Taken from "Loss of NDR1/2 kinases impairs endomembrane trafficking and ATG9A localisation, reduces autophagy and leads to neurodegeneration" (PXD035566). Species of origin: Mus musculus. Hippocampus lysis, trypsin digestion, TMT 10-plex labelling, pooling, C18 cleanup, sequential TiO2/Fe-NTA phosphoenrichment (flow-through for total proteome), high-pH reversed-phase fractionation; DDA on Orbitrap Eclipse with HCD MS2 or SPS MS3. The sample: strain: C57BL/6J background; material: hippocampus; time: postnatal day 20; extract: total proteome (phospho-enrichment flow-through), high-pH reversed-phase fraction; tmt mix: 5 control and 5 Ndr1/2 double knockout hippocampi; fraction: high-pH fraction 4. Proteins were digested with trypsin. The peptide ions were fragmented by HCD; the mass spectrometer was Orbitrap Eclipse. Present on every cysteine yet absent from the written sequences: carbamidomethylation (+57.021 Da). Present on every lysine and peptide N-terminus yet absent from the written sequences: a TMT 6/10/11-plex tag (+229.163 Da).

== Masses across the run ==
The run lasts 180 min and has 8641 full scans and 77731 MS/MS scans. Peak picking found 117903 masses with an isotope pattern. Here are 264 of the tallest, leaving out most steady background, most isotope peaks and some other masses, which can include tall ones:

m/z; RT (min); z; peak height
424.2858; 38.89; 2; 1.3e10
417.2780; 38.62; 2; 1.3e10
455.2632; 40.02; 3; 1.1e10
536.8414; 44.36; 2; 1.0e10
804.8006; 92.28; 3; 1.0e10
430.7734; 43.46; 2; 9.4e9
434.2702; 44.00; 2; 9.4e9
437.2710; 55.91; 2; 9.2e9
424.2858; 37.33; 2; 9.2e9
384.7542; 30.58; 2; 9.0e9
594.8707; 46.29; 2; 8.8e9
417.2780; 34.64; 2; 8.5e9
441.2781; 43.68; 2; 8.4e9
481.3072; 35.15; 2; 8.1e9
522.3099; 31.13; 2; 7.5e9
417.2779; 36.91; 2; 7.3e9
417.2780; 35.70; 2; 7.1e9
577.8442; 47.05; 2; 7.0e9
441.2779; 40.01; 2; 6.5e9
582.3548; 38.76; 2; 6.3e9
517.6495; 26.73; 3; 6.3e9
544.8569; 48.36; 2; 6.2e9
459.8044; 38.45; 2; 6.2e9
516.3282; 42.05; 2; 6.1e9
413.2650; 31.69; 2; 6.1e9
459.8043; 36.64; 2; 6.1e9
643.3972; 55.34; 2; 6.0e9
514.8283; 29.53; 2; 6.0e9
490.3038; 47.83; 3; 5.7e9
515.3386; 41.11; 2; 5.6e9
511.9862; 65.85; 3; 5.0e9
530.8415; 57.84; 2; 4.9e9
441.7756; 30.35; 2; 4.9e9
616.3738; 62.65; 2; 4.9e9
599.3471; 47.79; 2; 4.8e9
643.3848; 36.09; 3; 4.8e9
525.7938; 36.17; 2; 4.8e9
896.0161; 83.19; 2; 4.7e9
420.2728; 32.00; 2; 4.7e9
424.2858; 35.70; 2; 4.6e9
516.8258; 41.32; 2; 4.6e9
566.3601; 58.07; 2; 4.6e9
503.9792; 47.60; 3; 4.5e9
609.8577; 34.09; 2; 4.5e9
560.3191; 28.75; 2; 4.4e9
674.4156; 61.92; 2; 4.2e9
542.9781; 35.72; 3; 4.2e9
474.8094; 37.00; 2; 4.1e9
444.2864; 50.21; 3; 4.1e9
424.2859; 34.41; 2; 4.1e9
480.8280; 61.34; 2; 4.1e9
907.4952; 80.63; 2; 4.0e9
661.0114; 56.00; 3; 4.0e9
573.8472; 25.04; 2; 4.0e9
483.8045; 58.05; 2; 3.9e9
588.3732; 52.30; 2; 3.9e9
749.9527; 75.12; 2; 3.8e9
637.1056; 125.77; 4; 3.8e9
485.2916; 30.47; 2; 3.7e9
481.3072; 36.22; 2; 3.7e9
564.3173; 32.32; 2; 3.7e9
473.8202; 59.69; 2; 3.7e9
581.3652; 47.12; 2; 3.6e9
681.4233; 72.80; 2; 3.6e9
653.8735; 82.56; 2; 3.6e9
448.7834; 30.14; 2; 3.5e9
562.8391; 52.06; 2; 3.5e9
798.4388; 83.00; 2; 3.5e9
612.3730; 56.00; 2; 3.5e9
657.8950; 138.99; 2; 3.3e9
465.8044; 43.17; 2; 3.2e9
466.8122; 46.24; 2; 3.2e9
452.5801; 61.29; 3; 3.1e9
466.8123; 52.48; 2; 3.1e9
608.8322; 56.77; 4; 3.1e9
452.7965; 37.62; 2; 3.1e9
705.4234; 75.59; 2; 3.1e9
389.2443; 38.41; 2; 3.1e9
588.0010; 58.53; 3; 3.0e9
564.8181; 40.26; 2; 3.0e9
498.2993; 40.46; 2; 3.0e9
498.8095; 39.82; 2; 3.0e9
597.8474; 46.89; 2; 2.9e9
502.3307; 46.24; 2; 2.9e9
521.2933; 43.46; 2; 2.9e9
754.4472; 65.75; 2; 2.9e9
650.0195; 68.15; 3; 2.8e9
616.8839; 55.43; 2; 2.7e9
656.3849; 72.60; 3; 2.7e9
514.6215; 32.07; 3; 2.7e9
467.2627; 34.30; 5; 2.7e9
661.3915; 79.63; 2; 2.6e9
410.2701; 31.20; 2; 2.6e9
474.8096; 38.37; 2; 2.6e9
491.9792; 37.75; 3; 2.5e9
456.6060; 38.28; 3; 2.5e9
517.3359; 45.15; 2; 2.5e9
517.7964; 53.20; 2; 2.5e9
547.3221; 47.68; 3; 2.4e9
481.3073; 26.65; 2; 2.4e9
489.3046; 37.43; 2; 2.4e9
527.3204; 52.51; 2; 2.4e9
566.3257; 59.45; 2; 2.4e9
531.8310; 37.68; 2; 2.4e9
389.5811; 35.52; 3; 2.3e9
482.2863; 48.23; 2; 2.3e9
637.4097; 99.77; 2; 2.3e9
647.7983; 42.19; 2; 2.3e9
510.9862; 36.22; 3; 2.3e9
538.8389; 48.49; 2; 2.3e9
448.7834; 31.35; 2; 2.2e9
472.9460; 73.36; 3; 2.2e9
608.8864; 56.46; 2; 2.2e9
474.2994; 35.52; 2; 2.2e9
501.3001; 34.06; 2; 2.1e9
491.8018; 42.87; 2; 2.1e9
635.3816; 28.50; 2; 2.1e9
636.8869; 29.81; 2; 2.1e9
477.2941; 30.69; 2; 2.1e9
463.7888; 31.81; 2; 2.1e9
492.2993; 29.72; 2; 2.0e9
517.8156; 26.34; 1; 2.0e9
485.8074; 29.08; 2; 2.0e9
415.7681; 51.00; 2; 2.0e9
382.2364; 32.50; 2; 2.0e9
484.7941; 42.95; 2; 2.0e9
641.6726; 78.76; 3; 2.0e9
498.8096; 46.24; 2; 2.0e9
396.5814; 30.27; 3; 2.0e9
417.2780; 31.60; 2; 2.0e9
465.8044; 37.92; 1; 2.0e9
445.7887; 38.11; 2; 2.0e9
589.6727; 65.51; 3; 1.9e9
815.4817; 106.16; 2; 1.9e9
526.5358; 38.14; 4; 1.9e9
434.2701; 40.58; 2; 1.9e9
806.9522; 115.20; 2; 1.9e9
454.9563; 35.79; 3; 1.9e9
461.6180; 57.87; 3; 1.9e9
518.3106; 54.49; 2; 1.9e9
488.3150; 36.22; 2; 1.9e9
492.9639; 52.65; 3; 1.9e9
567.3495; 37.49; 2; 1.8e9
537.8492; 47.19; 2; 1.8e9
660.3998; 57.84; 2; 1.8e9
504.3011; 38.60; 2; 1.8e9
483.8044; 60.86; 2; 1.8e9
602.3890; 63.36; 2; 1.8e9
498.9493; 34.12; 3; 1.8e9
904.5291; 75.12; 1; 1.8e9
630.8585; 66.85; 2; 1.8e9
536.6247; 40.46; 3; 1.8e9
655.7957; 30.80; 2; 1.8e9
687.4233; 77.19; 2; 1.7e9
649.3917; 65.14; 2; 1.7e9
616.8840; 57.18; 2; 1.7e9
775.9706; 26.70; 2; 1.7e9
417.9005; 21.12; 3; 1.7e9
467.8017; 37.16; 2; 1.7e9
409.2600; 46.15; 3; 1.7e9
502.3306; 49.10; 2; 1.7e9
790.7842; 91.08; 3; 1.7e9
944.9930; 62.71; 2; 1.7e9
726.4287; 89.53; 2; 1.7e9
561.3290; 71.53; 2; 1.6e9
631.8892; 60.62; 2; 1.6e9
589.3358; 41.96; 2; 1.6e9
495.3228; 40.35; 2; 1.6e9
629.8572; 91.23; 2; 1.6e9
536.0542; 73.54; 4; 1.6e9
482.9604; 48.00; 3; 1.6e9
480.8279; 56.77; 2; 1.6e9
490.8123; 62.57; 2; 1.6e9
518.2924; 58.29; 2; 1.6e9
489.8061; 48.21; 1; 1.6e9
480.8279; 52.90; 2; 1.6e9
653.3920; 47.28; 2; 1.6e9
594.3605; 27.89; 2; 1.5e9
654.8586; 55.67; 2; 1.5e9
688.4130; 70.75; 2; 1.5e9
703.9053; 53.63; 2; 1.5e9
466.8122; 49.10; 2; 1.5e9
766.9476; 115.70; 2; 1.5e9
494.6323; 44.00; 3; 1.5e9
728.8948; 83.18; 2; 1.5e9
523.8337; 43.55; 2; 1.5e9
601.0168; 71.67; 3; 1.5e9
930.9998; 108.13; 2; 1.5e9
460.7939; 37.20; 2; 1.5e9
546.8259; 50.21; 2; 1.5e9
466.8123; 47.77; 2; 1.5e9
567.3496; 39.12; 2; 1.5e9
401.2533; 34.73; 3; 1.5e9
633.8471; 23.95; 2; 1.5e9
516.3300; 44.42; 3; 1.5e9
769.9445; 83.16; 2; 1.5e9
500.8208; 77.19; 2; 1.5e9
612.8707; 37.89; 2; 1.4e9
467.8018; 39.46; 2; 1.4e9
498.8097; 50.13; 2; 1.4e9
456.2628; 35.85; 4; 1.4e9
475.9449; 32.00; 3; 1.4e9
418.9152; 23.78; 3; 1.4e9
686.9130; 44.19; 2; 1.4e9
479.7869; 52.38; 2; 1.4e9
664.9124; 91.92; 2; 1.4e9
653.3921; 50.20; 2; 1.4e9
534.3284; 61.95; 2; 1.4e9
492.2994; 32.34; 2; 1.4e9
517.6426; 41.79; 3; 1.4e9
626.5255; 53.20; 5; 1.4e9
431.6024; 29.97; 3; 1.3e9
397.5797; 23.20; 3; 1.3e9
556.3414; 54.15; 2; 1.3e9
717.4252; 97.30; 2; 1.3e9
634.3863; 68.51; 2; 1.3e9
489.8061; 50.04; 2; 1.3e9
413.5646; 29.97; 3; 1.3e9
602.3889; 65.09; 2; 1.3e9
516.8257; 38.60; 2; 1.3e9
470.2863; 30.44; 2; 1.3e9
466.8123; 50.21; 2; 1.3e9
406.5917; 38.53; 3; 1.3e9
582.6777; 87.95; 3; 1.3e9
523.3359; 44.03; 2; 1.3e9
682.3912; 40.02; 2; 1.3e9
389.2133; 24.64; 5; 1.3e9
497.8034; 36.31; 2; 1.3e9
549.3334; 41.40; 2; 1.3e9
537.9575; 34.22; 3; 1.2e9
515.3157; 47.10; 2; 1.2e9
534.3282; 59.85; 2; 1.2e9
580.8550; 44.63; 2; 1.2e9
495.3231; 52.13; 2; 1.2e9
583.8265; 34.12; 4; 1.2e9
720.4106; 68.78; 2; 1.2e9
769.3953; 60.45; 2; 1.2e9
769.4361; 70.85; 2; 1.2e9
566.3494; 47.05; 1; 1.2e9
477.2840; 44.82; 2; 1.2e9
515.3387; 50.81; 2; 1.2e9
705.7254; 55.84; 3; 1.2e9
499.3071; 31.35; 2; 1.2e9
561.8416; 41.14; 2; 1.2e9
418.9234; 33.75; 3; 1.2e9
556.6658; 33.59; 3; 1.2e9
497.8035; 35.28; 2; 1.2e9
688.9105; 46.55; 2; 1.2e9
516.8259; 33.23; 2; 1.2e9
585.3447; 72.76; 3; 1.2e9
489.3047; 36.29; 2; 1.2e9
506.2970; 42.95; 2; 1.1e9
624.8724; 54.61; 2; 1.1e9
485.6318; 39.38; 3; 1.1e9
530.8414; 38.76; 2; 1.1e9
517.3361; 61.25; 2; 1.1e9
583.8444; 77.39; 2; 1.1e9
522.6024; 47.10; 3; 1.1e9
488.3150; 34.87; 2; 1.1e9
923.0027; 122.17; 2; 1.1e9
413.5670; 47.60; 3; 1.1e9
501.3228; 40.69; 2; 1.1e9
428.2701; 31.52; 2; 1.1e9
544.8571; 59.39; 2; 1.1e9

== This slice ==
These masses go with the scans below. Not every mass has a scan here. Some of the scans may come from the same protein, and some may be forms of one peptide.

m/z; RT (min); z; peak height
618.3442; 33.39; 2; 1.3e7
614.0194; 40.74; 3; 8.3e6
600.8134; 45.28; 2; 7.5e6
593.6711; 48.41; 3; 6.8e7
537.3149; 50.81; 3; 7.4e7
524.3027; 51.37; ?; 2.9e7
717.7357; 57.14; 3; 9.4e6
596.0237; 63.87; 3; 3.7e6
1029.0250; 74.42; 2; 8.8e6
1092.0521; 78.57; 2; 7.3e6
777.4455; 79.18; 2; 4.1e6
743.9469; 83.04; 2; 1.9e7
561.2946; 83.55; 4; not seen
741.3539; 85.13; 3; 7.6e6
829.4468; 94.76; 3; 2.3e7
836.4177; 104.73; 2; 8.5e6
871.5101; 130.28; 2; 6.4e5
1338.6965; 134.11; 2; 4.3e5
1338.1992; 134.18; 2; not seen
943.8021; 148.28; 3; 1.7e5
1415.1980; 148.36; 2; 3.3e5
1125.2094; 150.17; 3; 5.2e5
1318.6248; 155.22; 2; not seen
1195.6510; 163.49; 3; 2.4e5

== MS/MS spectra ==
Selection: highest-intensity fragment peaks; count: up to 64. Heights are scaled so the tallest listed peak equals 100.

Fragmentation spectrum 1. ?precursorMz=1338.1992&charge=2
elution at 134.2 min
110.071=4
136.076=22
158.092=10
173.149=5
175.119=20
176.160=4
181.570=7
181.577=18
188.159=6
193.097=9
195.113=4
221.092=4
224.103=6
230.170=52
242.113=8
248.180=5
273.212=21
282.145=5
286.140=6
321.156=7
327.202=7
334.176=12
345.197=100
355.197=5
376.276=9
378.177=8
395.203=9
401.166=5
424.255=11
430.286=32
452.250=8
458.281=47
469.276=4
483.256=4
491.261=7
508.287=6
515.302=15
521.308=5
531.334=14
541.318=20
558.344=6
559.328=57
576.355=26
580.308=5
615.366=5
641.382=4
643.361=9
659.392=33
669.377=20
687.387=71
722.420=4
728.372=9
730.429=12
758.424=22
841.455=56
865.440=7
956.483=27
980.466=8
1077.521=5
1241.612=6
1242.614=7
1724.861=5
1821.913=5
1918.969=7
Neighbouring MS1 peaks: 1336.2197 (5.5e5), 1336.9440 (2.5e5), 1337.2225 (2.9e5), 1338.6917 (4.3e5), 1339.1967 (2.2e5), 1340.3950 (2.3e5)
Peptide call: DLTQAPPPSGLQGLDDIGYIGYR, probability 0.99
Peaks accounted for: {"175.119": "y1", "395.203": "y3", "508.287": "y4", "728.372": "y6", "841.455": "y7", "956.483": "y8", "1241.612": "y11", "345.197": "b1", "458.281": "b2", "559.328": "b3", "687.387": "b4", "758.424": "b5", "158.092": "y1-NH3", "321.156": "y2-NH3", "378.177": "y3-NH3", "491.261": "y4-NH3", "541.318": "b3-H2O", "669.377": "b4-H2O", "430.286": "a2", "531.334": "a3", "659.392": "a4", "730.429": "a5", "193.097": "GY-CO internal", "195.113": "PP internal", "221.092": "GY internal", "224.103": "PSG-H2O internal", "242.113": "PSG internal", "282.145": "PPS internal", "286.140": "GLD internal", "334.176": "IGY internal", "355.197": "PSGL internal", "401.166": "GLDD internal", "452.250": "PPSGL internal", "483.256": "PSGLQ internal", "580.308": "PPSGLQ internal", "136.076": "immonium Y", "230.170": "cleaved tag", "1242.614": "y11+i"}

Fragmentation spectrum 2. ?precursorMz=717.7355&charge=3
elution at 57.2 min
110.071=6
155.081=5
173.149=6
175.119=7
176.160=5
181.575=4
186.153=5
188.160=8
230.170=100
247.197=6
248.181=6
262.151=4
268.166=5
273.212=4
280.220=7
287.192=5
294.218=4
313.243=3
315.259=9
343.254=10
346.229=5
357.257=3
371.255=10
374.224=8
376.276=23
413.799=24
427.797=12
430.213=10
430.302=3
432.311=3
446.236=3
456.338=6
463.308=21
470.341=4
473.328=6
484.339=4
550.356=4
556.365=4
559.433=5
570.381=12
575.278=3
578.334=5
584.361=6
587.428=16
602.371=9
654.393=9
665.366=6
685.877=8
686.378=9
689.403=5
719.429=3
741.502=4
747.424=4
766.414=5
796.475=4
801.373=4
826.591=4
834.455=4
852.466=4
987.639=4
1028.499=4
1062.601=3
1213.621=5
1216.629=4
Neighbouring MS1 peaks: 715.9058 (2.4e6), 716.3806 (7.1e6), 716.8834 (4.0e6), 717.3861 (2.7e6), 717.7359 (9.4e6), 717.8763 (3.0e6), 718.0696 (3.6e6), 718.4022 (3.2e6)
Peptide call: KPGIICEETSDSK, probability 0.99
Peaks accounted for: {"376.276": "y1", "463.308": "y2", "578.334": "y3", "665.366": "y4", "766.414": "y5", "587.428": "b1", "294.218": "b1²⁺", "741.502": "b3", "371.255": "b3²⁺", "427.797": "b4²⁺", "484.339": "b5²⁺", "559.433": "a1", "268.166": "PGI internal", "230.170": "cleaved tag"}

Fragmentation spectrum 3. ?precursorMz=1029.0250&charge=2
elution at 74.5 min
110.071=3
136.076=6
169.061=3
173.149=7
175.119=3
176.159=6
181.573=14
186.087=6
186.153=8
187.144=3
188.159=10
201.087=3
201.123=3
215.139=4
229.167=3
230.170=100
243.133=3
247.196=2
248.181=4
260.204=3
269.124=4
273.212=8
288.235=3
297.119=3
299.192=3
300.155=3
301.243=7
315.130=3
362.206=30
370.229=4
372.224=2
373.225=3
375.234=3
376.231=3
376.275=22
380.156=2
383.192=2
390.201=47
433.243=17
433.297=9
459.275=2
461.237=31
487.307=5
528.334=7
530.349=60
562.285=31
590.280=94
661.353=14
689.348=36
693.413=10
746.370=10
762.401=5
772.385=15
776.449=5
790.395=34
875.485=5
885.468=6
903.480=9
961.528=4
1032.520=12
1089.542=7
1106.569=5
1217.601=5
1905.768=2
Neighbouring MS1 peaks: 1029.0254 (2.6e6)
Peptide call: CAEVTLEGQM[Oxidation]YPGK, probability 0.99
Peaks accounted for: {"376.275": "y1", "433.297": "y2", "530.349": "y3", "693.413": "y4", "390.201": "b1", "461.237": "b2", "590.280": "b3", "689.348": "b4", "790.395": "b5", "903.480": "b6", "1032.520": "b7", "1089.542": "b8", "1217.601": "b9", "776.449": "y5-CH4SO", "961.528": "y7-CH4SO", "772.385": "b5-H2O", "885.468": "b6-H2O", "362.206": "a1", "433.243": "a2", "562.285": "a3", "661.353": "a4", "762.401": "a5", "875.485": "a6", "186.087": "GQ internal", "187.144": "TL-CO internal", "201.087": "AE internal", "201.123": "VT internal", "215.139": "TL internal", "243.133": "LE internal", "297.119": "EGQ-H2O internal", "300.155": "AEV internal", "315.130": "EGQ internal", "136.076": "immonium Y", "230.170": "cleaved tag"}

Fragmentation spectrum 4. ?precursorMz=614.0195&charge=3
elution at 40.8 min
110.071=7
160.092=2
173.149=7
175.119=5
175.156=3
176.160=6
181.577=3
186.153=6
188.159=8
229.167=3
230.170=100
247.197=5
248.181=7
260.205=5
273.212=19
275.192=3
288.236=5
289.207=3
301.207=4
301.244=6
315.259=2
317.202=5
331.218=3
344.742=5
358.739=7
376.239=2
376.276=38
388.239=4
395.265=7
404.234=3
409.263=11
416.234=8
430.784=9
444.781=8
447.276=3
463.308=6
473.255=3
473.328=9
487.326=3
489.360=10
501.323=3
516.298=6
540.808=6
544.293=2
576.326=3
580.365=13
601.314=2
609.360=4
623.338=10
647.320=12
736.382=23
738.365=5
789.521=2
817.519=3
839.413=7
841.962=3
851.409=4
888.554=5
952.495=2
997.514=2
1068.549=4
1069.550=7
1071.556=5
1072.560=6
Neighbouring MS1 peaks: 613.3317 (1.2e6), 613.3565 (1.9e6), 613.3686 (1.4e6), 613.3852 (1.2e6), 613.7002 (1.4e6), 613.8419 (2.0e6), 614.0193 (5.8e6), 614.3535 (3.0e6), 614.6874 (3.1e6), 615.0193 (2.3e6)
Peptide call: KETAITDCSK, probability 0.99
Peaks accounted for: {"376.276": "y1", "463.308": "y2", "623.338": "y3", "738.365": "y4", "839.413": "y5", "952.495": "y6", "358.739": "b2²⁺", "817.519": "b3", "409.263": "b3²⁺", "888.554": "b4", "444.781": "b4²⁺", "501.323": "b5²⁺", "609.360": "b7²⁺", "789.521": "a3", "230.170": "cleaved tag"}

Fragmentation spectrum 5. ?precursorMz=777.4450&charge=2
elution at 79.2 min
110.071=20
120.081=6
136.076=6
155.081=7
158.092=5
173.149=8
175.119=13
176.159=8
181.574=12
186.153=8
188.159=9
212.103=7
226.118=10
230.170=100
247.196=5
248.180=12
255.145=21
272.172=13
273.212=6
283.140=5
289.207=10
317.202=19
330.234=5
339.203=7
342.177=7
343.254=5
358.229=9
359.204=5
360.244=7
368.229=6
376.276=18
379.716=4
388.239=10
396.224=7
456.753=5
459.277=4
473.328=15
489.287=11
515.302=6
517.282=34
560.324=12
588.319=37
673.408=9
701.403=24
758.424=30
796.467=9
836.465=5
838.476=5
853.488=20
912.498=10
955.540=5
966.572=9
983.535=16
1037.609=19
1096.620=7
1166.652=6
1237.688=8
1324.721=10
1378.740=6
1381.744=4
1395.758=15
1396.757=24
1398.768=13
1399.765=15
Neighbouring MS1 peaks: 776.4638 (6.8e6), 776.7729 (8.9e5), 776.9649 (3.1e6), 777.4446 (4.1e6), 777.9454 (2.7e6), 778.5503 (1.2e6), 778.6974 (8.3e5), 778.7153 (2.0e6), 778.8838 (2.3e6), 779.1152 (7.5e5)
Peptide call: SAEALGPGALVSPR, probability 0.99
Peaks accounted for: {"175.119": "y1", "272.172": "y2", "359.204": "y3", "796.467": "y8", "853.488": "y9", "966.572": "y10", "1037.609": "y11", "1166.652": "y12", "1237.688": "y13", "317.202": "b1", "388.239": "b2", "517.282": "b3", "588.319": "b4", "701.403": "b5", "758.424": "b6", "912.498": "b8", "983.535": "b9", "1096.620": "b10", "158.092": "y1-NH3", "255.145": "y2-NH3", "342.177": "y3-NH3", "836.465": "y9-NH3", "289.207": "a1", "360.244": "a2", "489.287": "a3", "560.324": "a4", "673.408": "a5", "955.540": "a9", "155.081": "GP internal", "212.103": "GPG internal", "226.118": "PGA internal", "283.140": "GPGA internal", "339.203": "ALGP internal", "230.170": "cleaved tag"}

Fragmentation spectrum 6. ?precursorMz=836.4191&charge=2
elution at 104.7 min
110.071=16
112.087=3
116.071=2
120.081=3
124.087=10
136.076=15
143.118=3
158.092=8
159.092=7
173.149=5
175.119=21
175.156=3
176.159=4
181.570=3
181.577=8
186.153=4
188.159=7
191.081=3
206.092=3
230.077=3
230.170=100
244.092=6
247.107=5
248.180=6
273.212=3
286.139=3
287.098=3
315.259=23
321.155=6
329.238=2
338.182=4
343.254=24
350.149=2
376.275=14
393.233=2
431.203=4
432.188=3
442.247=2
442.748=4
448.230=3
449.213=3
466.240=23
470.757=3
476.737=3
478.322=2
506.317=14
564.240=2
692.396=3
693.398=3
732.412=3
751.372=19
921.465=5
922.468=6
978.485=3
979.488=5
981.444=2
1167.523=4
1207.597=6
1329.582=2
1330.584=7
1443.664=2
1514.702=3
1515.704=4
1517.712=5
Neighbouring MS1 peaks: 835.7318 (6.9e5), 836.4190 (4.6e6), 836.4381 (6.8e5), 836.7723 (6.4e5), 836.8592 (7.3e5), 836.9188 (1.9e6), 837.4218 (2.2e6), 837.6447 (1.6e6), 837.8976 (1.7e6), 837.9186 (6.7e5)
Peptide call: IYWNDGLDQYR, probability 0.99
Peaks accounted for: {"175.119": "y1", "338.182": "y2", "466.240": "y3", "751.372": "y6", "1329.582": "y10", "343.254": "b1", "506.317": "b2", "692.396": "b3", "921.465": "b5", "978.485": "b6", "158.092": "y1-NH3", "321.155": "y2-NH3", "448.230": "y3-H2O", "449.213": "y3-NH3", "564.240": "y4-NH3", "315.259": "a1", "478.322": "a2", "286.139": "DGL internal", "287.098": "NDG internal", "112.087": "immonium R-NH3", "136.076": "immonium Y", "159.092": "immonium W", "230.170": "cleaved tag"}

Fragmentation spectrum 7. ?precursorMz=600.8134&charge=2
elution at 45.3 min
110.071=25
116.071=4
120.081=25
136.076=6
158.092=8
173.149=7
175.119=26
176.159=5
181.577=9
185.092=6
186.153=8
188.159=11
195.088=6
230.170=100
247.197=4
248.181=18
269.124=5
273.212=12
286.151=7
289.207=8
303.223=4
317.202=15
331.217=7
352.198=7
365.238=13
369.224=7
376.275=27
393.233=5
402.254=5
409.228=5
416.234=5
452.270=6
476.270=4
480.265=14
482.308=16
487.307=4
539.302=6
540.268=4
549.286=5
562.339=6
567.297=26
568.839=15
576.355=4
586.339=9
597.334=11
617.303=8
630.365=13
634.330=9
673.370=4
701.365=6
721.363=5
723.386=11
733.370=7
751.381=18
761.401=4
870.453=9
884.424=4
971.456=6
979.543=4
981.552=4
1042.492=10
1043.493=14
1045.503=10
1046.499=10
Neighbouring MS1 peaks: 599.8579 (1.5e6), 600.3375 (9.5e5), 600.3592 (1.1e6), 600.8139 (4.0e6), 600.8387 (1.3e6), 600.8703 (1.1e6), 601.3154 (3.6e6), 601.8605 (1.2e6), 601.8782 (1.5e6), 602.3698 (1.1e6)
Peptide call: SYSPSFQR, probability 0.99
Peaks accounted for: {"175.119": "y1", "634.330": "y5", "721.363": "y6", "884.424": "y7", "317.202": "b1", "480.265": "b2", "567.297": "b3", "751.381": "b5", "158.092": "y1-NH3", "286.151": "y2-NH3", "617.303": "y5-NH3", "549.286": "b3-H2O", "733.370": "b5-H2O", "289.207": "a1", "452.270": "a2", "539.302": "a3", "723.386": "a5", "120.081": "immonium F", "136.076": "immonium Y", "230.170": "cleaved tag"}

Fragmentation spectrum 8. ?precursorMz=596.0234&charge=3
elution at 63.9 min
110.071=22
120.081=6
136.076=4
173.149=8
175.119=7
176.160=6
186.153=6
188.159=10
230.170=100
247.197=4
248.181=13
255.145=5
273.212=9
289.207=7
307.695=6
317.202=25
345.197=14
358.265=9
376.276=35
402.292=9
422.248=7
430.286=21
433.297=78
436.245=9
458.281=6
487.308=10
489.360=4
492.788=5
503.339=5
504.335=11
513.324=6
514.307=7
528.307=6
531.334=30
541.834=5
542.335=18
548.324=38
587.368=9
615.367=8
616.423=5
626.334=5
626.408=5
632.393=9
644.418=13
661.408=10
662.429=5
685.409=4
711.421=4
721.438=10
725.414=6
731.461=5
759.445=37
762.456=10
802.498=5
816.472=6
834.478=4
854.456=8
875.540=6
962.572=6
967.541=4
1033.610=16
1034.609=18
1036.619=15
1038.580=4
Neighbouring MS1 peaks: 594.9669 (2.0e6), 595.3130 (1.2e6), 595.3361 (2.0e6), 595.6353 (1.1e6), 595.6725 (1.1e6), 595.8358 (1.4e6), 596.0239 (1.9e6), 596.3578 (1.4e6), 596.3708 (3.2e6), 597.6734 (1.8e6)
Peptide call: DLRQELAVQQK, probability 0.99
Peaks accounted for: {"376.276": "y1", "504.335": "y2", "632.393": "y3", "731.461": "y4", "802.498": "y5", "721.438": "y10²⁺", "345.197": "b1", "458.281": "b2", "307.695": "b3²⁺", "436.245": "b5²⁺", "492.788": "b6²⁺", "528.307": "b7²⁺", "358.265": "y1-H2O", "487.308": "y2-NH3", "615.367": "y3-NH3", "514.307": "y7-NH3²⁺", "725.414": "b4-NH3", "854.456": "b5-NH3", "967.541": "b6-NH3", "1038.580": "b7-NH3", "317.202": "a1", "430.286": "a2", "230.170": "cleaved tag"}

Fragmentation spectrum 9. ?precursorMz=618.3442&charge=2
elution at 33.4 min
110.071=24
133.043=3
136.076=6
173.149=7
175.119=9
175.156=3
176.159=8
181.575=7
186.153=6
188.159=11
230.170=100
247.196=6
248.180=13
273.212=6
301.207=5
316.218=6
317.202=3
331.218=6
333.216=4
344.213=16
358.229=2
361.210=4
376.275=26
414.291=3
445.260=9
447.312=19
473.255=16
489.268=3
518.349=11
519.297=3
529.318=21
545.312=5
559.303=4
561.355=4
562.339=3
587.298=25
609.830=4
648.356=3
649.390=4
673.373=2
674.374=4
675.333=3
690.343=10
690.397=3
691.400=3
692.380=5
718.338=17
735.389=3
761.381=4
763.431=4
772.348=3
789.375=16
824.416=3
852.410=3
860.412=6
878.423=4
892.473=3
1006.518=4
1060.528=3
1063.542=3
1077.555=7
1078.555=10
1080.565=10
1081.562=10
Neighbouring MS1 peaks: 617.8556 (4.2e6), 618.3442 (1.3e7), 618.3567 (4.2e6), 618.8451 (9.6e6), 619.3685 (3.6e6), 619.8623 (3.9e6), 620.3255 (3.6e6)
Peptide call: NENMAAK, probability 0.99
Peaks accounted for: {"376.275": "y1", "447.312": "y2", "518.349": "y3", "649.390": "y4", "763.431": "y5", "892.473": "y6", "344.213": "b1", "473.255": "b2", "587.298": "b3", "718.338": "b4", "789.375": "b5", "860.412": "b6", "772.348": "b5-NH3", "316.218": "a1", "445.260": "a2", "559.303": "a3", "690.343": "a4", "761.381": "a5", "609.830": "precursor-NH3²⁺", "230.170": "cleaved tag"}

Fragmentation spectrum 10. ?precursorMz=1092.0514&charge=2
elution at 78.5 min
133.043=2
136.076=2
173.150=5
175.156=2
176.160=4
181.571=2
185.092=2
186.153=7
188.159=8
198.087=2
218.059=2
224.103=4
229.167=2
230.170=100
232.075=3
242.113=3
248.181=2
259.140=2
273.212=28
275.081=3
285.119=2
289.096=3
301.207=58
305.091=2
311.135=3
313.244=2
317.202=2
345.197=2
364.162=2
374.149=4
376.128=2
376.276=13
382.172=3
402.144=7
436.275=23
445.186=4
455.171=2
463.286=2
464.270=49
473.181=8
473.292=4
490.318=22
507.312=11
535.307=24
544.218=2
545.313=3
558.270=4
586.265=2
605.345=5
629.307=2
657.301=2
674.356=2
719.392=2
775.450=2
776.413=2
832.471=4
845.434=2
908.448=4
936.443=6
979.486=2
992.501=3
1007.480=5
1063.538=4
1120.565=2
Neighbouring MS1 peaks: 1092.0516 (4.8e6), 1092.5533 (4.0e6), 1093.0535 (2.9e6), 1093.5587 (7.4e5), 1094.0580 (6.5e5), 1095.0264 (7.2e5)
Peptide call: AYAPSGCAIACGGLDNK, probability 0.99
Peaks accounted for: {"376.276": "y1", "490.318": "y2", "605.345": "y3", "775.450": "y5", "832.471": "y6", "992.501": "y7", "1063.538": "y8", "301.207": "b1", "464.270": "b2", "535.307": "b3", "719.392": "b5", "776.413": "b6", "936.443": "b7", "1007.480": "b8", "1120.565": "b9", "473.292": "y2-NH3", "273.212": "a1", "436.275": "a2", "507.312": "a3", "908.448": "a7", "979.486": "a8", "185.092": "PS internal", "218.059": "GC internal", "224.103": "PSG-H2O internal", "232.075": "CA internal", "242.113": "PSG internal", "275.081": "CGG internal", "289.096": "GCA internal", "305.091": "SGC internal", "376.128": "SGCA internal", "402.144": "PSGC internal", "473.181": "PSGCA internal", "586.265": "PSGCAI internal", "133.043": "immonium C(cam)", "136.076": "immonium Y", "230.170": "cleaved tag"}

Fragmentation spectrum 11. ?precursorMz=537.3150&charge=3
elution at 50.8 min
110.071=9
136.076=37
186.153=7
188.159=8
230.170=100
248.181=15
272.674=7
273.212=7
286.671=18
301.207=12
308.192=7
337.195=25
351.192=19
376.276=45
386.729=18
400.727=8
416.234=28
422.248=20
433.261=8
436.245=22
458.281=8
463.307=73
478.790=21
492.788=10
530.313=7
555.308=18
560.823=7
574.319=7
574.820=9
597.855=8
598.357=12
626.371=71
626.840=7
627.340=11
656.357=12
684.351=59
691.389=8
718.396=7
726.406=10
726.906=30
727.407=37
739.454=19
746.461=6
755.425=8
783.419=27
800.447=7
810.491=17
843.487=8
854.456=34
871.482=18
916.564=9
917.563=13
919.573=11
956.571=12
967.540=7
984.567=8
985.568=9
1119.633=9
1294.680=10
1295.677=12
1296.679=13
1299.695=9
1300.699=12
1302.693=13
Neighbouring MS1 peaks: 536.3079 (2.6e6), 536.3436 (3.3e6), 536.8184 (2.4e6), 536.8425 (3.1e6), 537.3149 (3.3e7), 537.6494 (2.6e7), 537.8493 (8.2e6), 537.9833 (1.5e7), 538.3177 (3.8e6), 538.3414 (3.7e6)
Peptide call: ADREVAIYSK, probability 0.99
Peaks accounted for: {"376.276": "y1", "463.307": "y2", "626.371": "y3", "739.454": "y4", "810.491": "y5", "597.855": "y8²⁺", "301.207": "b1", "416.234": "b2", "286.671": "b3²⁺", "351.192": "b4²⁺", "800.447": "b5", "400.727": "b5²⁺", "871.482": "b6", "436.245": "b6²⁺", "984.567": "b7", "492.788": "b7²⁺", "574.319": "b8²⁺", "555.308": "b3-NH3", "684.351": "b4-NH3", "783.419": "b5-NH3", "854.456": "b6-NH3", "967.540": "b7-NH3", "273.212": "a1", "843.487": "a6", "956.571": "a7", "136.076": "immonium Y", "230.170": "cleaved tag", "574.820": "b8²⁺+i", "985.568": "b7+i"}

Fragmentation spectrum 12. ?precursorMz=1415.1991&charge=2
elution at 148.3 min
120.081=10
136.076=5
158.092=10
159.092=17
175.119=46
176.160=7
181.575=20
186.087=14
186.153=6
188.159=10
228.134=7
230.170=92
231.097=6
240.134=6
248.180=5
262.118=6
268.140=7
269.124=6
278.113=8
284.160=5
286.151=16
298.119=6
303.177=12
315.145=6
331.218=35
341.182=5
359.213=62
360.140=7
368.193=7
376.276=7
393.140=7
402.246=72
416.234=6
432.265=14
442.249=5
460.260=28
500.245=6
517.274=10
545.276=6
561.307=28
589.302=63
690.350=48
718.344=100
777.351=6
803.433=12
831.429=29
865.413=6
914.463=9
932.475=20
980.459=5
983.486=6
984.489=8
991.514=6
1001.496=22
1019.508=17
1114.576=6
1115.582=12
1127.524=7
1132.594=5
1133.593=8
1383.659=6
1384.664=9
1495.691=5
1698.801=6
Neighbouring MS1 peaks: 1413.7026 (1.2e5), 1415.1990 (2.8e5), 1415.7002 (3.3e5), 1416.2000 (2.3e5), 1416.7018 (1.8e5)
Peptide call: ETEEITSLWQGSLFNANYDVQR, probability 0.99
Peaks accounted for: {"175.119": "y1", "303.177": "y2", "402.246": "y3", "517.274": "y4", "865.413": "y7", "1383.659": "y12", "359.213": "b1", "460.260": "b2", "589.302": "b3", "718.344": "b4", "831.429": "b5", "932.475": "b6", "1019.508": "b7", "1132.594": "b8", "158.092": "y1-NH3", "286.151": "y2-NH3", "500.245": "y4-NH3", "777.351": "y6-NH3", "442.249": "b2-H2O", "914.463": "b6-H2O", "1001.496": "b7-H2O", "1114.576": "b8-H2O", "331.218": "a1", "432.265": "a2", "561.307": "a3", "690.350": "a4", "803.433": "a5", "991.514": "a7", "186.087": "QG internal", "228.134": "VQ internal", "231.097": "TE internal", "262.118": "FN internal", "278.113": "NY internal", "315.145": "WQ internal", "360.140": "TEE internal", "393.140": "NYD internal", "120.081": "immonium F", "136.076": "immonium Y", "159.092": "immonium W", "230.170": "cleaved tag", "1384.664": "y12+i"}

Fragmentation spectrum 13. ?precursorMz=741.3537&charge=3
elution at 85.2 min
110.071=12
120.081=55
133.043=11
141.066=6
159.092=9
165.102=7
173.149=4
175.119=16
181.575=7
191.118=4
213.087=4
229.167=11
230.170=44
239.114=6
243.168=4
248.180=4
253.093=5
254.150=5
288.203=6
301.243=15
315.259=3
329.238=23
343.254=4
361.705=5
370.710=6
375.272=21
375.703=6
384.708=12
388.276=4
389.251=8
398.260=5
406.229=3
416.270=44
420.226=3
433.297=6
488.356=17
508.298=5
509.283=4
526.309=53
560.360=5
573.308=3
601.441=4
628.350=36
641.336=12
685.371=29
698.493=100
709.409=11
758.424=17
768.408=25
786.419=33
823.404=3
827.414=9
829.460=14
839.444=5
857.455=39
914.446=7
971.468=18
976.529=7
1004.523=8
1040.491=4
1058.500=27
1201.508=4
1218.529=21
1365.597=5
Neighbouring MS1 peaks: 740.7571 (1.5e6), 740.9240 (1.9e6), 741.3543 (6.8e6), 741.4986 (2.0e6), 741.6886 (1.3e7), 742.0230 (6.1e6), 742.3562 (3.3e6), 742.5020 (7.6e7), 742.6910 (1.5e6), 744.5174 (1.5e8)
Peptide call: VSPDGTAFCSGSWDHTLR, probability 0.99
Peaks accounted for: {"175.119": "y1", "288.203": "y2", "389.251": "y3", "526.309": "y4", "641.336": "y5", "827.414": "y6", "914.446": "y7", "971.468": "y8", "1058.500": "y9", "1218.529": "y10", "1365.597": "y11", "329.238": "b1", "416.270": "b2", "628.350": "b4", "685.371": "b5", "786.419": "b6", "857.455": "b7", "1004.523": "b8", "508.298": "y4-H2O", "509.283": "y4-NH3", "1040.491": "y9-H2O", "1201.508": "y10-NH3", "398.260": "b2-H2O", "768.408": "b6-H2O", "839.444": "b7-H2O", "301.243": "a1", "388.276": "a2", "758.424": "a6", "829.460": "a7", "976.529": "a8", "213.087": "PD internal", "239.114": "HT internal", "253.093": "DH internal", "110.071": "immonium H", "120.081": "immonium F", "133.043": "immonium C(cam)", "159.092": "immonium W", "230.170": "cleaved tag"}

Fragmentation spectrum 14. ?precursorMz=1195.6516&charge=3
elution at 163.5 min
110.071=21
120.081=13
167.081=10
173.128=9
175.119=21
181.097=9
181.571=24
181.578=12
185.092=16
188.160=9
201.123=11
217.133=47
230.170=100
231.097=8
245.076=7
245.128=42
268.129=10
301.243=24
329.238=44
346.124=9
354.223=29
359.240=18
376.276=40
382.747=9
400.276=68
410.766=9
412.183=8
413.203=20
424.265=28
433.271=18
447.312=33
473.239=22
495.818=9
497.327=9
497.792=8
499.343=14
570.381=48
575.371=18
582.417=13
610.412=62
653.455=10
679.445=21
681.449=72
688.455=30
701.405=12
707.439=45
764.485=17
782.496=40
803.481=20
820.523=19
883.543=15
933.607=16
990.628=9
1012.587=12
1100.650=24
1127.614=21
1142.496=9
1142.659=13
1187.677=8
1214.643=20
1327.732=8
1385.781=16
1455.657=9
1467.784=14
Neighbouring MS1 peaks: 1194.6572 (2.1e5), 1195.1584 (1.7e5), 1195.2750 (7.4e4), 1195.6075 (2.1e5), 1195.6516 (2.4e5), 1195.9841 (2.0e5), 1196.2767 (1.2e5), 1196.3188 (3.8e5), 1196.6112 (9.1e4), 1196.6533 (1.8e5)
Peptide call: VAPLATTEDSLASIPFIDEPTSPSIDLQAK, probability 0.99
Peaks accounted for: {"376.276": "y1", "447.312": "y2", "575.371": "y3", "688.455": "y4", "803.481": "y5", "1100.650": "y8", "1187.677": "y9", "1385.781": "y11", "329.238": "b1", "400.276": "b2", "497.327": "b3", "610.412": "b4", "681.449": "b5", "782.496": "b6", "883.543": "b7", "1012.587": "b8", "1127.614": "b9", "1214.643": "b10", "1327.732": "b11", "764.485": "b6-H2O", "1467.784": "b13-H2O", "301.243": "a1", "582.417": "a4", "653.455": "a5", "167.081": "SP-H2O internal", "173.128": "SL-CO internal", "185.092": "SP internal", "201.123": "SL internal", "217.133": "PF-CO internal", "231.097": "TE internal", "245.076": "ED internal", "245.128": "PF internal", "346.124": "TED internal", "413.203": "PSID internal", "473.239": "PFID internal", "120.081": "immonium F", "230.170": "cleaved tag"}
Looks chimeric with: VLGAHILGPGAGEMVNEAALALEYGASCEDIAR/3 at m/z 1195.27, with y1 175.119, y3 359.240, b3 499.343, b4 570.381, b5 707.439, b6 820.523, b7 933.607, b8 990.628

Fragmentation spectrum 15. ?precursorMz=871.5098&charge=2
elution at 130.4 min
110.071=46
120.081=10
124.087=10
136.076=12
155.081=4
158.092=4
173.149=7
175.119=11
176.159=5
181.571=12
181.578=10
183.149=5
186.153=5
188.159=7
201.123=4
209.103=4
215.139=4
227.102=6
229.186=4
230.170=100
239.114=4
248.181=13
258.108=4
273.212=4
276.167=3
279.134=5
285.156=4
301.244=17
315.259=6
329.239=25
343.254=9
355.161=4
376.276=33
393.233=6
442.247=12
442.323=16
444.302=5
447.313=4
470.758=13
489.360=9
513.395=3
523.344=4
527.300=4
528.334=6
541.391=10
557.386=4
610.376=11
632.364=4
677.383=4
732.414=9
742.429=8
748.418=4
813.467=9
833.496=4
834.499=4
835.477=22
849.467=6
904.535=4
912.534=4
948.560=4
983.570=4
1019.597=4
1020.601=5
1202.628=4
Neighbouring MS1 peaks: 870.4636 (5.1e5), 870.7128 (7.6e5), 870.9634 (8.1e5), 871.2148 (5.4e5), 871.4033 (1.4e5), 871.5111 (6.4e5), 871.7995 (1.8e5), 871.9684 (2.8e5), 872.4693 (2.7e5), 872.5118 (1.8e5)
Peptide call: VLVYEALDYAK, probability 0.99
Peaks accounted for: {"376.276": "y1", "447.313": "y2", "610.376": "y3", "329.239": "b1", "442.323": "b2", "541.391": "b3", "833.496": "b5", "904.535": "b6", "301.244": "a1", "513.395": "a3", "136.076": "immonium Y", "230.170": "cleaved tag", "834.499": "b5+i"}

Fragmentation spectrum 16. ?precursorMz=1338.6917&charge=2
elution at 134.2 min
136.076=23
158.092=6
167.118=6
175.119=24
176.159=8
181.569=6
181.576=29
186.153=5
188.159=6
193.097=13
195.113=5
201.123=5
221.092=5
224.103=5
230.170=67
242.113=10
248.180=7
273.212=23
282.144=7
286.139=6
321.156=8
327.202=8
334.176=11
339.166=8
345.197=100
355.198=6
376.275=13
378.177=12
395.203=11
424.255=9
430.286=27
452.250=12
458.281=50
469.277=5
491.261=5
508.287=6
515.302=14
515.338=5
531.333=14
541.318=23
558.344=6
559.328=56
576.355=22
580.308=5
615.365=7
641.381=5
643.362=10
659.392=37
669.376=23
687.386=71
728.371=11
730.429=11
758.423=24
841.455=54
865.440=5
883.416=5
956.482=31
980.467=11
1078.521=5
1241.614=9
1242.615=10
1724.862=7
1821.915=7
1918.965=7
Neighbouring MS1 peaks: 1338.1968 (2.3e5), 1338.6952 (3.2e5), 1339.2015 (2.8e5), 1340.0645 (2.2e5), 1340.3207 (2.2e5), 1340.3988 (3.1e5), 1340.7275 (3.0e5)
Against scan 1, this peptide measures about 0.99 Da heavier. The peaks in common include that scan's b5, y1, y3, y4, y6, y7, y8 and y11.
Peptide call: DLTQAPPPSGLQ[Deamidated]GLDDIGYIGYR, probability 0.90
Peaks accounted for: {"175.119": "y1", "395.203": "y3", "508.287": "y4", "728.371": "y6", "841.455": "y7", "956.482": "y8", "1241.614": "y11", "1724.862": "y16", "1821.915": "y17", "1918.965": "y18", "345.197": "b1", "458.281": "b2", "559.328": "b3", "687.386": "b4", "758.423": "b5", "158.092": "y1-NH3", "321.156": "y2-NH3", "378.177": "y3-NH3", "491.261": "y4-NH3", "541.318": "b3-H2O", "669.376": "b4-H2O", "430.286": "a2", "531.333": "a3", "659.392": "a4", "730.429": "a5", "167.118": "PP-CO internal", "193.097": "GY-CO internal", "195.113": "PP internal", "221.092": "GY internal", "224.103": "PSG-H2O internal", "242.113": "PSG internal", "282.144": "PPS internal", "286.139": "GLD internal", "334.176": "IGY internal", "339.166": "PPSG internal", "355.198": "PSGL internal", "452.250": "PPSGL internal", "136.076": "immonium Y", "230.170": "cleaved tag", "1242.615": "y11+i"}

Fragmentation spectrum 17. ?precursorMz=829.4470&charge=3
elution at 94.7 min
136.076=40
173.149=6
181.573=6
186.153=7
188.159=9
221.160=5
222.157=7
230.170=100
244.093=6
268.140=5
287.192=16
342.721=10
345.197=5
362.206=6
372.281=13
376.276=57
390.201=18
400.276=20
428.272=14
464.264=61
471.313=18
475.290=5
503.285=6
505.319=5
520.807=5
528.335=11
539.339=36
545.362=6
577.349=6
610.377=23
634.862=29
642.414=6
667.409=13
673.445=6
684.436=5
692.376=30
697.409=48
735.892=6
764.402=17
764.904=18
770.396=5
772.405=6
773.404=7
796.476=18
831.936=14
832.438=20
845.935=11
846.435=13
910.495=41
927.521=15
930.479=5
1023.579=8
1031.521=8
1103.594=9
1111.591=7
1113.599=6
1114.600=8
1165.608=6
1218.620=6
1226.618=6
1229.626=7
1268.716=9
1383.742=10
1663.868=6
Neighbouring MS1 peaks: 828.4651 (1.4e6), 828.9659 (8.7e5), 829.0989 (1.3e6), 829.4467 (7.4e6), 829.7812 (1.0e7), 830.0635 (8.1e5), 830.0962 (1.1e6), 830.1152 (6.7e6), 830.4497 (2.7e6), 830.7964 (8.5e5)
Peptide call: GIAGRQDILDDSGYVSAYK, probability 0.99
Peaks accounted for: {"376.276": "y1", "539.339": "y2", "610.377": "y3", "697.409": "y4", "796.476": "y5", "1103.594": "y8", "1218.620": "y9", "287.192": "b1", "400.276": "b2", "471.313": "b3", "528.335": "b4", "684.436": "b5", "342.721": "b5²⁺", "927.521": "b7", "464.264": "b7²⁺", "520.807": "b8²⁺", "577.349": "b9²⁺", "1268.716": "b10", "634.862": "b10²⁺", "1383.742": "b11", "692.376": "b11²⁺", "735.892": "b12²⁺", "764.402": "b13²⁺", "845.935": "b14²⁺", "667.409": "b5-NH3", "910.495": "b7-NH3", "1023.579": "b8-NH3", "930.479": "b16-NH3²⁺", "372.281": "a2", "244.093": "QD internal", "136.076": "immonium Y", "230.170": "cleaved tag", "764.904": "b13²⁺+i", "846.435": "b14²⁺+i"}

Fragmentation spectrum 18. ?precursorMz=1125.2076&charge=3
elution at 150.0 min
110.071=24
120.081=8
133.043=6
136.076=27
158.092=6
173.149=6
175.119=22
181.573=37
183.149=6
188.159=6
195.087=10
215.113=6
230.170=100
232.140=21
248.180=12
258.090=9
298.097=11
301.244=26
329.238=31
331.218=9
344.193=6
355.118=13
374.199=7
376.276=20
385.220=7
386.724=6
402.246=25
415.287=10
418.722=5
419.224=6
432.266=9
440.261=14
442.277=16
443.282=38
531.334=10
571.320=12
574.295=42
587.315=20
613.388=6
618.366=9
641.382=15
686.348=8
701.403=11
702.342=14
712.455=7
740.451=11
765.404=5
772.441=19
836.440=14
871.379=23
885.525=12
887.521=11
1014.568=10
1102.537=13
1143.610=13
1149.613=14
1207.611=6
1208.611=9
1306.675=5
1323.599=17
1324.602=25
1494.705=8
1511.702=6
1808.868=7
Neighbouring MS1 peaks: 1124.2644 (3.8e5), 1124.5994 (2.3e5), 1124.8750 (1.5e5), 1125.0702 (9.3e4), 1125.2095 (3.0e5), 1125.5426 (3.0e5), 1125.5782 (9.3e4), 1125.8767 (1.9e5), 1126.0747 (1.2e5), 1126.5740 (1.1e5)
Peptide call: TTVSM[Oxidation]ALEEYLVCHGIPCYTLDGDNIR picked at isotope +1, probability 0.90
Peaks accounted for: {"175.119": "y1", "402.246": "y3", "574.295": "y5", "1323.599": "y11", "331.218": "b1", "432.266": "b2", "531.334": "b3", "618.366": "b4", "765.404": "b5", "836.440": "b6", "1207.611": "b9", "158.092": "y1-NH3", "385.220": "y3-NH3", "701.403": "b5-CH4SO", "772.441": "b6-CH4SO", "885.525": "b7-CH4SO", "1014.568": "b8-CH4SO", "1143.610": "b9-CH4SO", "1306.675": "b10-CH4SO", "355.118": "CHG internal", "110.071": "immonium H", "133.043": "immonium C(cam)", "136.076": "immonium Y", "230.170": "cleaved tag", "1208.611": "b9+i", "1324.602": "y11+i"}

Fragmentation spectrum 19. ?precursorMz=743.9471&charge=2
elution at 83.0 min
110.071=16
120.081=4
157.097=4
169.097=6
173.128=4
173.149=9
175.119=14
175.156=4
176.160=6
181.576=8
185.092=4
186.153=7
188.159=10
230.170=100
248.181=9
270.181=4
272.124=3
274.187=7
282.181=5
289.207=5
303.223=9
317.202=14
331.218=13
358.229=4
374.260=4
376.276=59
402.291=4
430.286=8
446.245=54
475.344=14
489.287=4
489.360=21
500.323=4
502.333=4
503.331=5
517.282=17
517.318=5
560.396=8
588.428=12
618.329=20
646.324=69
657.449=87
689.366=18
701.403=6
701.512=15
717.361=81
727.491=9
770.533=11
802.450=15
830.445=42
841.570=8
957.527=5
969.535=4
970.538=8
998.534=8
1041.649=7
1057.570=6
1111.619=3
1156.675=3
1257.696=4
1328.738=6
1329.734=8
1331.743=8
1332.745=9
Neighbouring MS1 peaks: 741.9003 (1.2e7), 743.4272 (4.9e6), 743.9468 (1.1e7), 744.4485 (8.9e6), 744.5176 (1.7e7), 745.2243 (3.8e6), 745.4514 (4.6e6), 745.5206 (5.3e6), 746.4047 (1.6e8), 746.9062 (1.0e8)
Peptide call: TDAEALPALK, probability 0.99
Peaks accounted for: {"376.276": "y1", "489.360": "y2", "560.396": "y3", "657.449": "y4", "770.533": "y5", "841.570": "y6", "1041.649": "y8", "1156.675": "y9", "331.218": "b1", "446.245": "b2", "517.282": "b3", "646.324": "b4", "717.361": "b5", "830.445": "b6", "998.534": "b8", "1111.619": "b9", "303.223": "a1", "489.287": "a3", "618.329": "a4", "689.366": "a5", "802.450": "a6", "970.538": "a8", "169.097": "PA internal", "272.124": "AEA internal", "282.181": "ALP internal", "230.170": "cleaved tag"}

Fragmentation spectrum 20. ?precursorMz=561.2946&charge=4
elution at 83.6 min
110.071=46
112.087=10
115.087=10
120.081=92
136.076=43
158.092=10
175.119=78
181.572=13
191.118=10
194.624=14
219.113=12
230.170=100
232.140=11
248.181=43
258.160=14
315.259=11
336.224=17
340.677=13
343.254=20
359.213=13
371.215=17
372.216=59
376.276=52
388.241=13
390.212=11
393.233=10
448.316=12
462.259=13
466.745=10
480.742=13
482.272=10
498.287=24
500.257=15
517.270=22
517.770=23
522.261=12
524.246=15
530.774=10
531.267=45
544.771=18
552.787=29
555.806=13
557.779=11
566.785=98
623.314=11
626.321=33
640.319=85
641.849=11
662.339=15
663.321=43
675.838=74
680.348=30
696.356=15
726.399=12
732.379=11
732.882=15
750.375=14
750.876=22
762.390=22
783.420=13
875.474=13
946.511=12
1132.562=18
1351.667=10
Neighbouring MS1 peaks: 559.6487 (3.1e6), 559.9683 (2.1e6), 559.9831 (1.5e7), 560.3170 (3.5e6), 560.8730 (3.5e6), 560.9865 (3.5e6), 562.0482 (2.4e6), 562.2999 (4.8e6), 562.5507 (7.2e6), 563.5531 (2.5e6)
Peptide call: ERLDGCTAFALVYEGRR, probability 0.99
Peaks accounted for: {"175.119": "y1", "388.241": "y3", "194.624": "y3²⁺", "680.348": "y5", "340.677": "y5²⁺", "390.212": "y6²⁺", "482.272": "y8²⁺", "555.806": "y9²⁺", "641.849": "y11²⁺", "750.375": "y13²⁺", "359.213": "b1", "258.160": "b2²⁺", "372.216": "b4²⁺", "480.742": "b6²⁺", "531.267": "b7²⁺", "1132.562": "b8", "566.785": "b8²⁺", "640.319": "b9²⁺", "675.838": "b10²⁺", "732.379": "b11²⁺", "158.092": "y1-NH3", "371.215": "y3-NH3", "500.257": "y4-NH3", "662.339": "y5-H2O", "663.321": "y5-NH3", "762.390": "y6-NH3", "875.474": "y7-NH3", "946.511": "y8-NH3", "498.287": "b2-NH3", "726.399": "b4-NH3", "783.420": "b5-NH3", "522.261": "b7-H2O²⁺", "557.779": "b8-H2O²⁺", "191.118": "AF-CO internal", "219.113": "AF internal", "112.087": "immonium R-NH3", "120.081": "immonium F", "136.076": "immonium Y", "230.170": "cleaved tag", "732.882": "b11²⁺+i", "750.876": "y13²⁺+i"}

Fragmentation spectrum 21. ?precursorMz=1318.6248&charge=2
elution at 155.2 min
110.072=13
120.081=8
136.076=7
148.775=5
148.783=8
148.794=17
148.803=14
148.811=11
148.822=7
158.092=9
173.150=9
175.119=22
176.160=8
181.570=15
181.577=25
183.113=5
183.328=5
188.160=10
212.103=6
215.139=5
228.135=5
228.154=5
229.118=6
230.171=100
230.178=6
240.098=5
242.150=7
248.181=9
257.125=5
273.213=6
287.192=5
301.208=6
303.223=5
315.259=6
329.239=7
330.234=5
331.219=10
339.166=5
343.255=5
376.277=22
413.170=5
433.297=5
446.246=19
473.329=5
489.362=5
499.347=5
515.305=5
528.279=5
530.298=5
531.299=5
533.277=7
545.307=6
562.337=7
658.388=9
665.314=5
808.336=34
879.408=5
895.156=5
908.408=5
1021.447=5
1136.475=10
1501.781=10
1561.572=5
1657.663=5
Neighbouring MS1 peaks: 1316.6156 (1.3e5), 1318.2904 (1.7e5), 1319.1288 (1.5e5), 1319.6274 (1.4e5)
Peptide call: TDSCDVNDCVQQVVELLQER, probability 0.90
Peaks accounted for: {"175.119": "y1", "545.307": "y4", "658.388": "y5", "331.219": "b1", "446.246": "b2", "533.277": "b3", "808.336": "b5", "1021.447": "b7", "1136.475": "b8", "158.092": "y1-NH3", "528.279": "y4-NH3", "303.223": "a1", "230.171": "cleaved tag"}

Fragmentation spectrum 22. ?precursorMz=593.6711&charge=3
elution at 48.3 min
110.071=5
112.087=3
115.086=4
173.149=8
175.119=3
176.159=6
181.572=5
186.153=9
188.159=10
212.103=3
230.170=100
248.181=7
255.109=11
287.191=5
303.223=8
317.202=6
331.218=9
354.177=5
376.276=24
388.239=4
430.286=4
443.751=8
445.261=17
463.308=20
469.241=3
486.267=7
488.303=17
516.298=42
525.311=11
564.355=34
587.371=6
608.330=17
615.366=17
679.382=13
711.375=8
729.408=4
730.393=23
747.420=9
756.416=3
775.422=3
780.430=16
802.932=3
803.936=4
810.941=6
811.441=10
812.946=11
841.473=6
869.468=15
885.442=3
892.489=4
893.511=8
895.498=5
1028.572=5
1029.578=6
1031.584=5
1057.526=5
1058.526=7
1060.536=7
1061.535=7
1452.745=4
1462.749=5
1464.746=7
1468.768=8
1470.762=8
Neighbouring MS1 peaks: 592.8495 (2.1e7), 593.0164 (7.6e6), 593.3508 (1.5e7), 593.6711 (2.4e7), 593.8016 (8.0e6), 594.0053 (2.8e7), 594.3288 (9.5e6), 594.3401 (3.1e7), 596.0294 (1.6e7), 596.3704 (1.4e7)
Peptide call: TGGAVDRLTDTSK, probability 0.99
Peaks accounted for: {"376.276": "y1", "463.308": "y2", "564.355": "y3", "679.382": "y4", "780.430": "y5", "893.511": "y6", "525.311": "y7²⁺", "331.218": "b1", "388.239": "b2", "445.261": "b3", "516.298": "b4", "615.366": "b5", "730.393": "b6", "443.751": "b7²⁺", "608.330": "b10²⁺", "869.468": "b7-NH3", "303.223": "a1", "488.303": "a4", "587.371": "a5", "486.267": "DRLT internal", "112.087": "immonium R-NH3", "230.170": "cleaved tag"}

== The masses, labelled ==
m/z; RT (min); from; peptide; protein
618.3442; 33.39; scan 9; NENMAAK; Gnb5
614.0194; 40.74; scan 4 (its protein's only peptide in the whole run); KETAITDCSK; Ttc1 (rests on one peptide)
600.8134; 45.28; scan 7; SYSPSFQR; Arhgap23
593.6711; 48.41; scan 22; TGGAVDRLTDTSK; Tppp3
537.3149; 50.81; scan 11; ADREVAIYSK; Gnb5
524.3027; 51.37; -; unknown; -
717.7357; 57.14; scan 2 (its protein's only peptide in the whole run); KPGIICEETSDSK; Lrrc49 (rests on one peptide)
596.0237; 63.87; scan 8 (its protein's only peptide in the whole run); DLRQELAVQQK; Nde1 (rests on one peptide)
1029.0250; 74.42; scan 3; CAEVTLEGQM[Oxidation]YPGK; Mesd
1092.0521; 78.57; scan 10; AYAPSGCAIACGGLDNK; Gnb5
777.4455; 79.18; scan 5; SAEALGPGALVSPR; Arhgap23
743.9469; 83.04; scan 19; TDAEALPALK; Papss1
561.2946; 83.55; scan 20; ERLDGCTAFALVYEGRR; Papss1
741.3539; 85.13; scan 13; VSPDGTAFCSGSWDHTLR; Gnb5
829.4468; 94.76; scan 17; GIAGRQDILDDSGYVSAYK; Tppp3
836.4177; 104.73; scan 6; IYWNDGLDQYR; Papss1
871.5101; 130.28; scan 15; VLVYEALDYAK; Rmdn1
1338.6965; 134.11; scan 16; DLTQAPPPSGLQ[Deamidated]GLDDIGYIGYR; Arhgap23
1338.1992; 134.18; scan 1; DLTQAPPPSGLQGLDDIGYIGYR; Arhgap23
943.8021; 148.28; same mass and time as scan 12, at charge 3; ETEEITSLWQGSLFNANYDVQR; Mesd
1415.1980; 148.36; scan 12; ETEEITSLWQGSLFNANYDVQR; Mesd
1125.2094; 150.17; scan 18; TTVSM[Oxidation]ALEEYLVCHGIPCYTLDGDNIR picked at isotope +1; Papss1
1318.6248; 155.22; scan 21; TDSCDVNDCVQQVVELLQER; Papss1
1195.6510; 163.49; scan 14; VAPLATTEDSLASIPFIDEPTSPSIDLQAK; Arhgap23

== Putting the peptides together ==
- Scans 1, 5, 7, 14 and 16: 4 peptides of Rho GTPase-activating protein 23 (Arhgap23, Q69ZH9). These scans cover residues 361-374, 396-426 and 529-558 of its 1483 residues.
- Scans 3 and 12: 2 peptides of LRP chaperone MESD (Mesd, Q9ERE7). These scans cover residues 119-140 and 171-184 of its 224 residues.
- Scans 6, 18, 19, 20 and 21: 5 peptides of Bifunctional 3'-phosphoadenosine 5'-phosphosulfate synthase 1 (Papss1, Q60967). These scans cover residues 66-92, 204-223, 249-258, 318-334 and 387-397 of its 624 residues.
- Scans 9, 10, 11 and 13: 4 peptides of Guanine nucleotide-binding protein subunit beta-5 (Gnb5, P62881). These scans cover residues 154-170, 181-187, 312-321 and 375-392 of its 395 residues.
- Scans 17 and 22: 2 peptides of Tubulin polymerization-promoting protein family member 3 (Tppp3, Q9CRB6). These scans cover residues 118-130 and 147-165 of its 176 residues.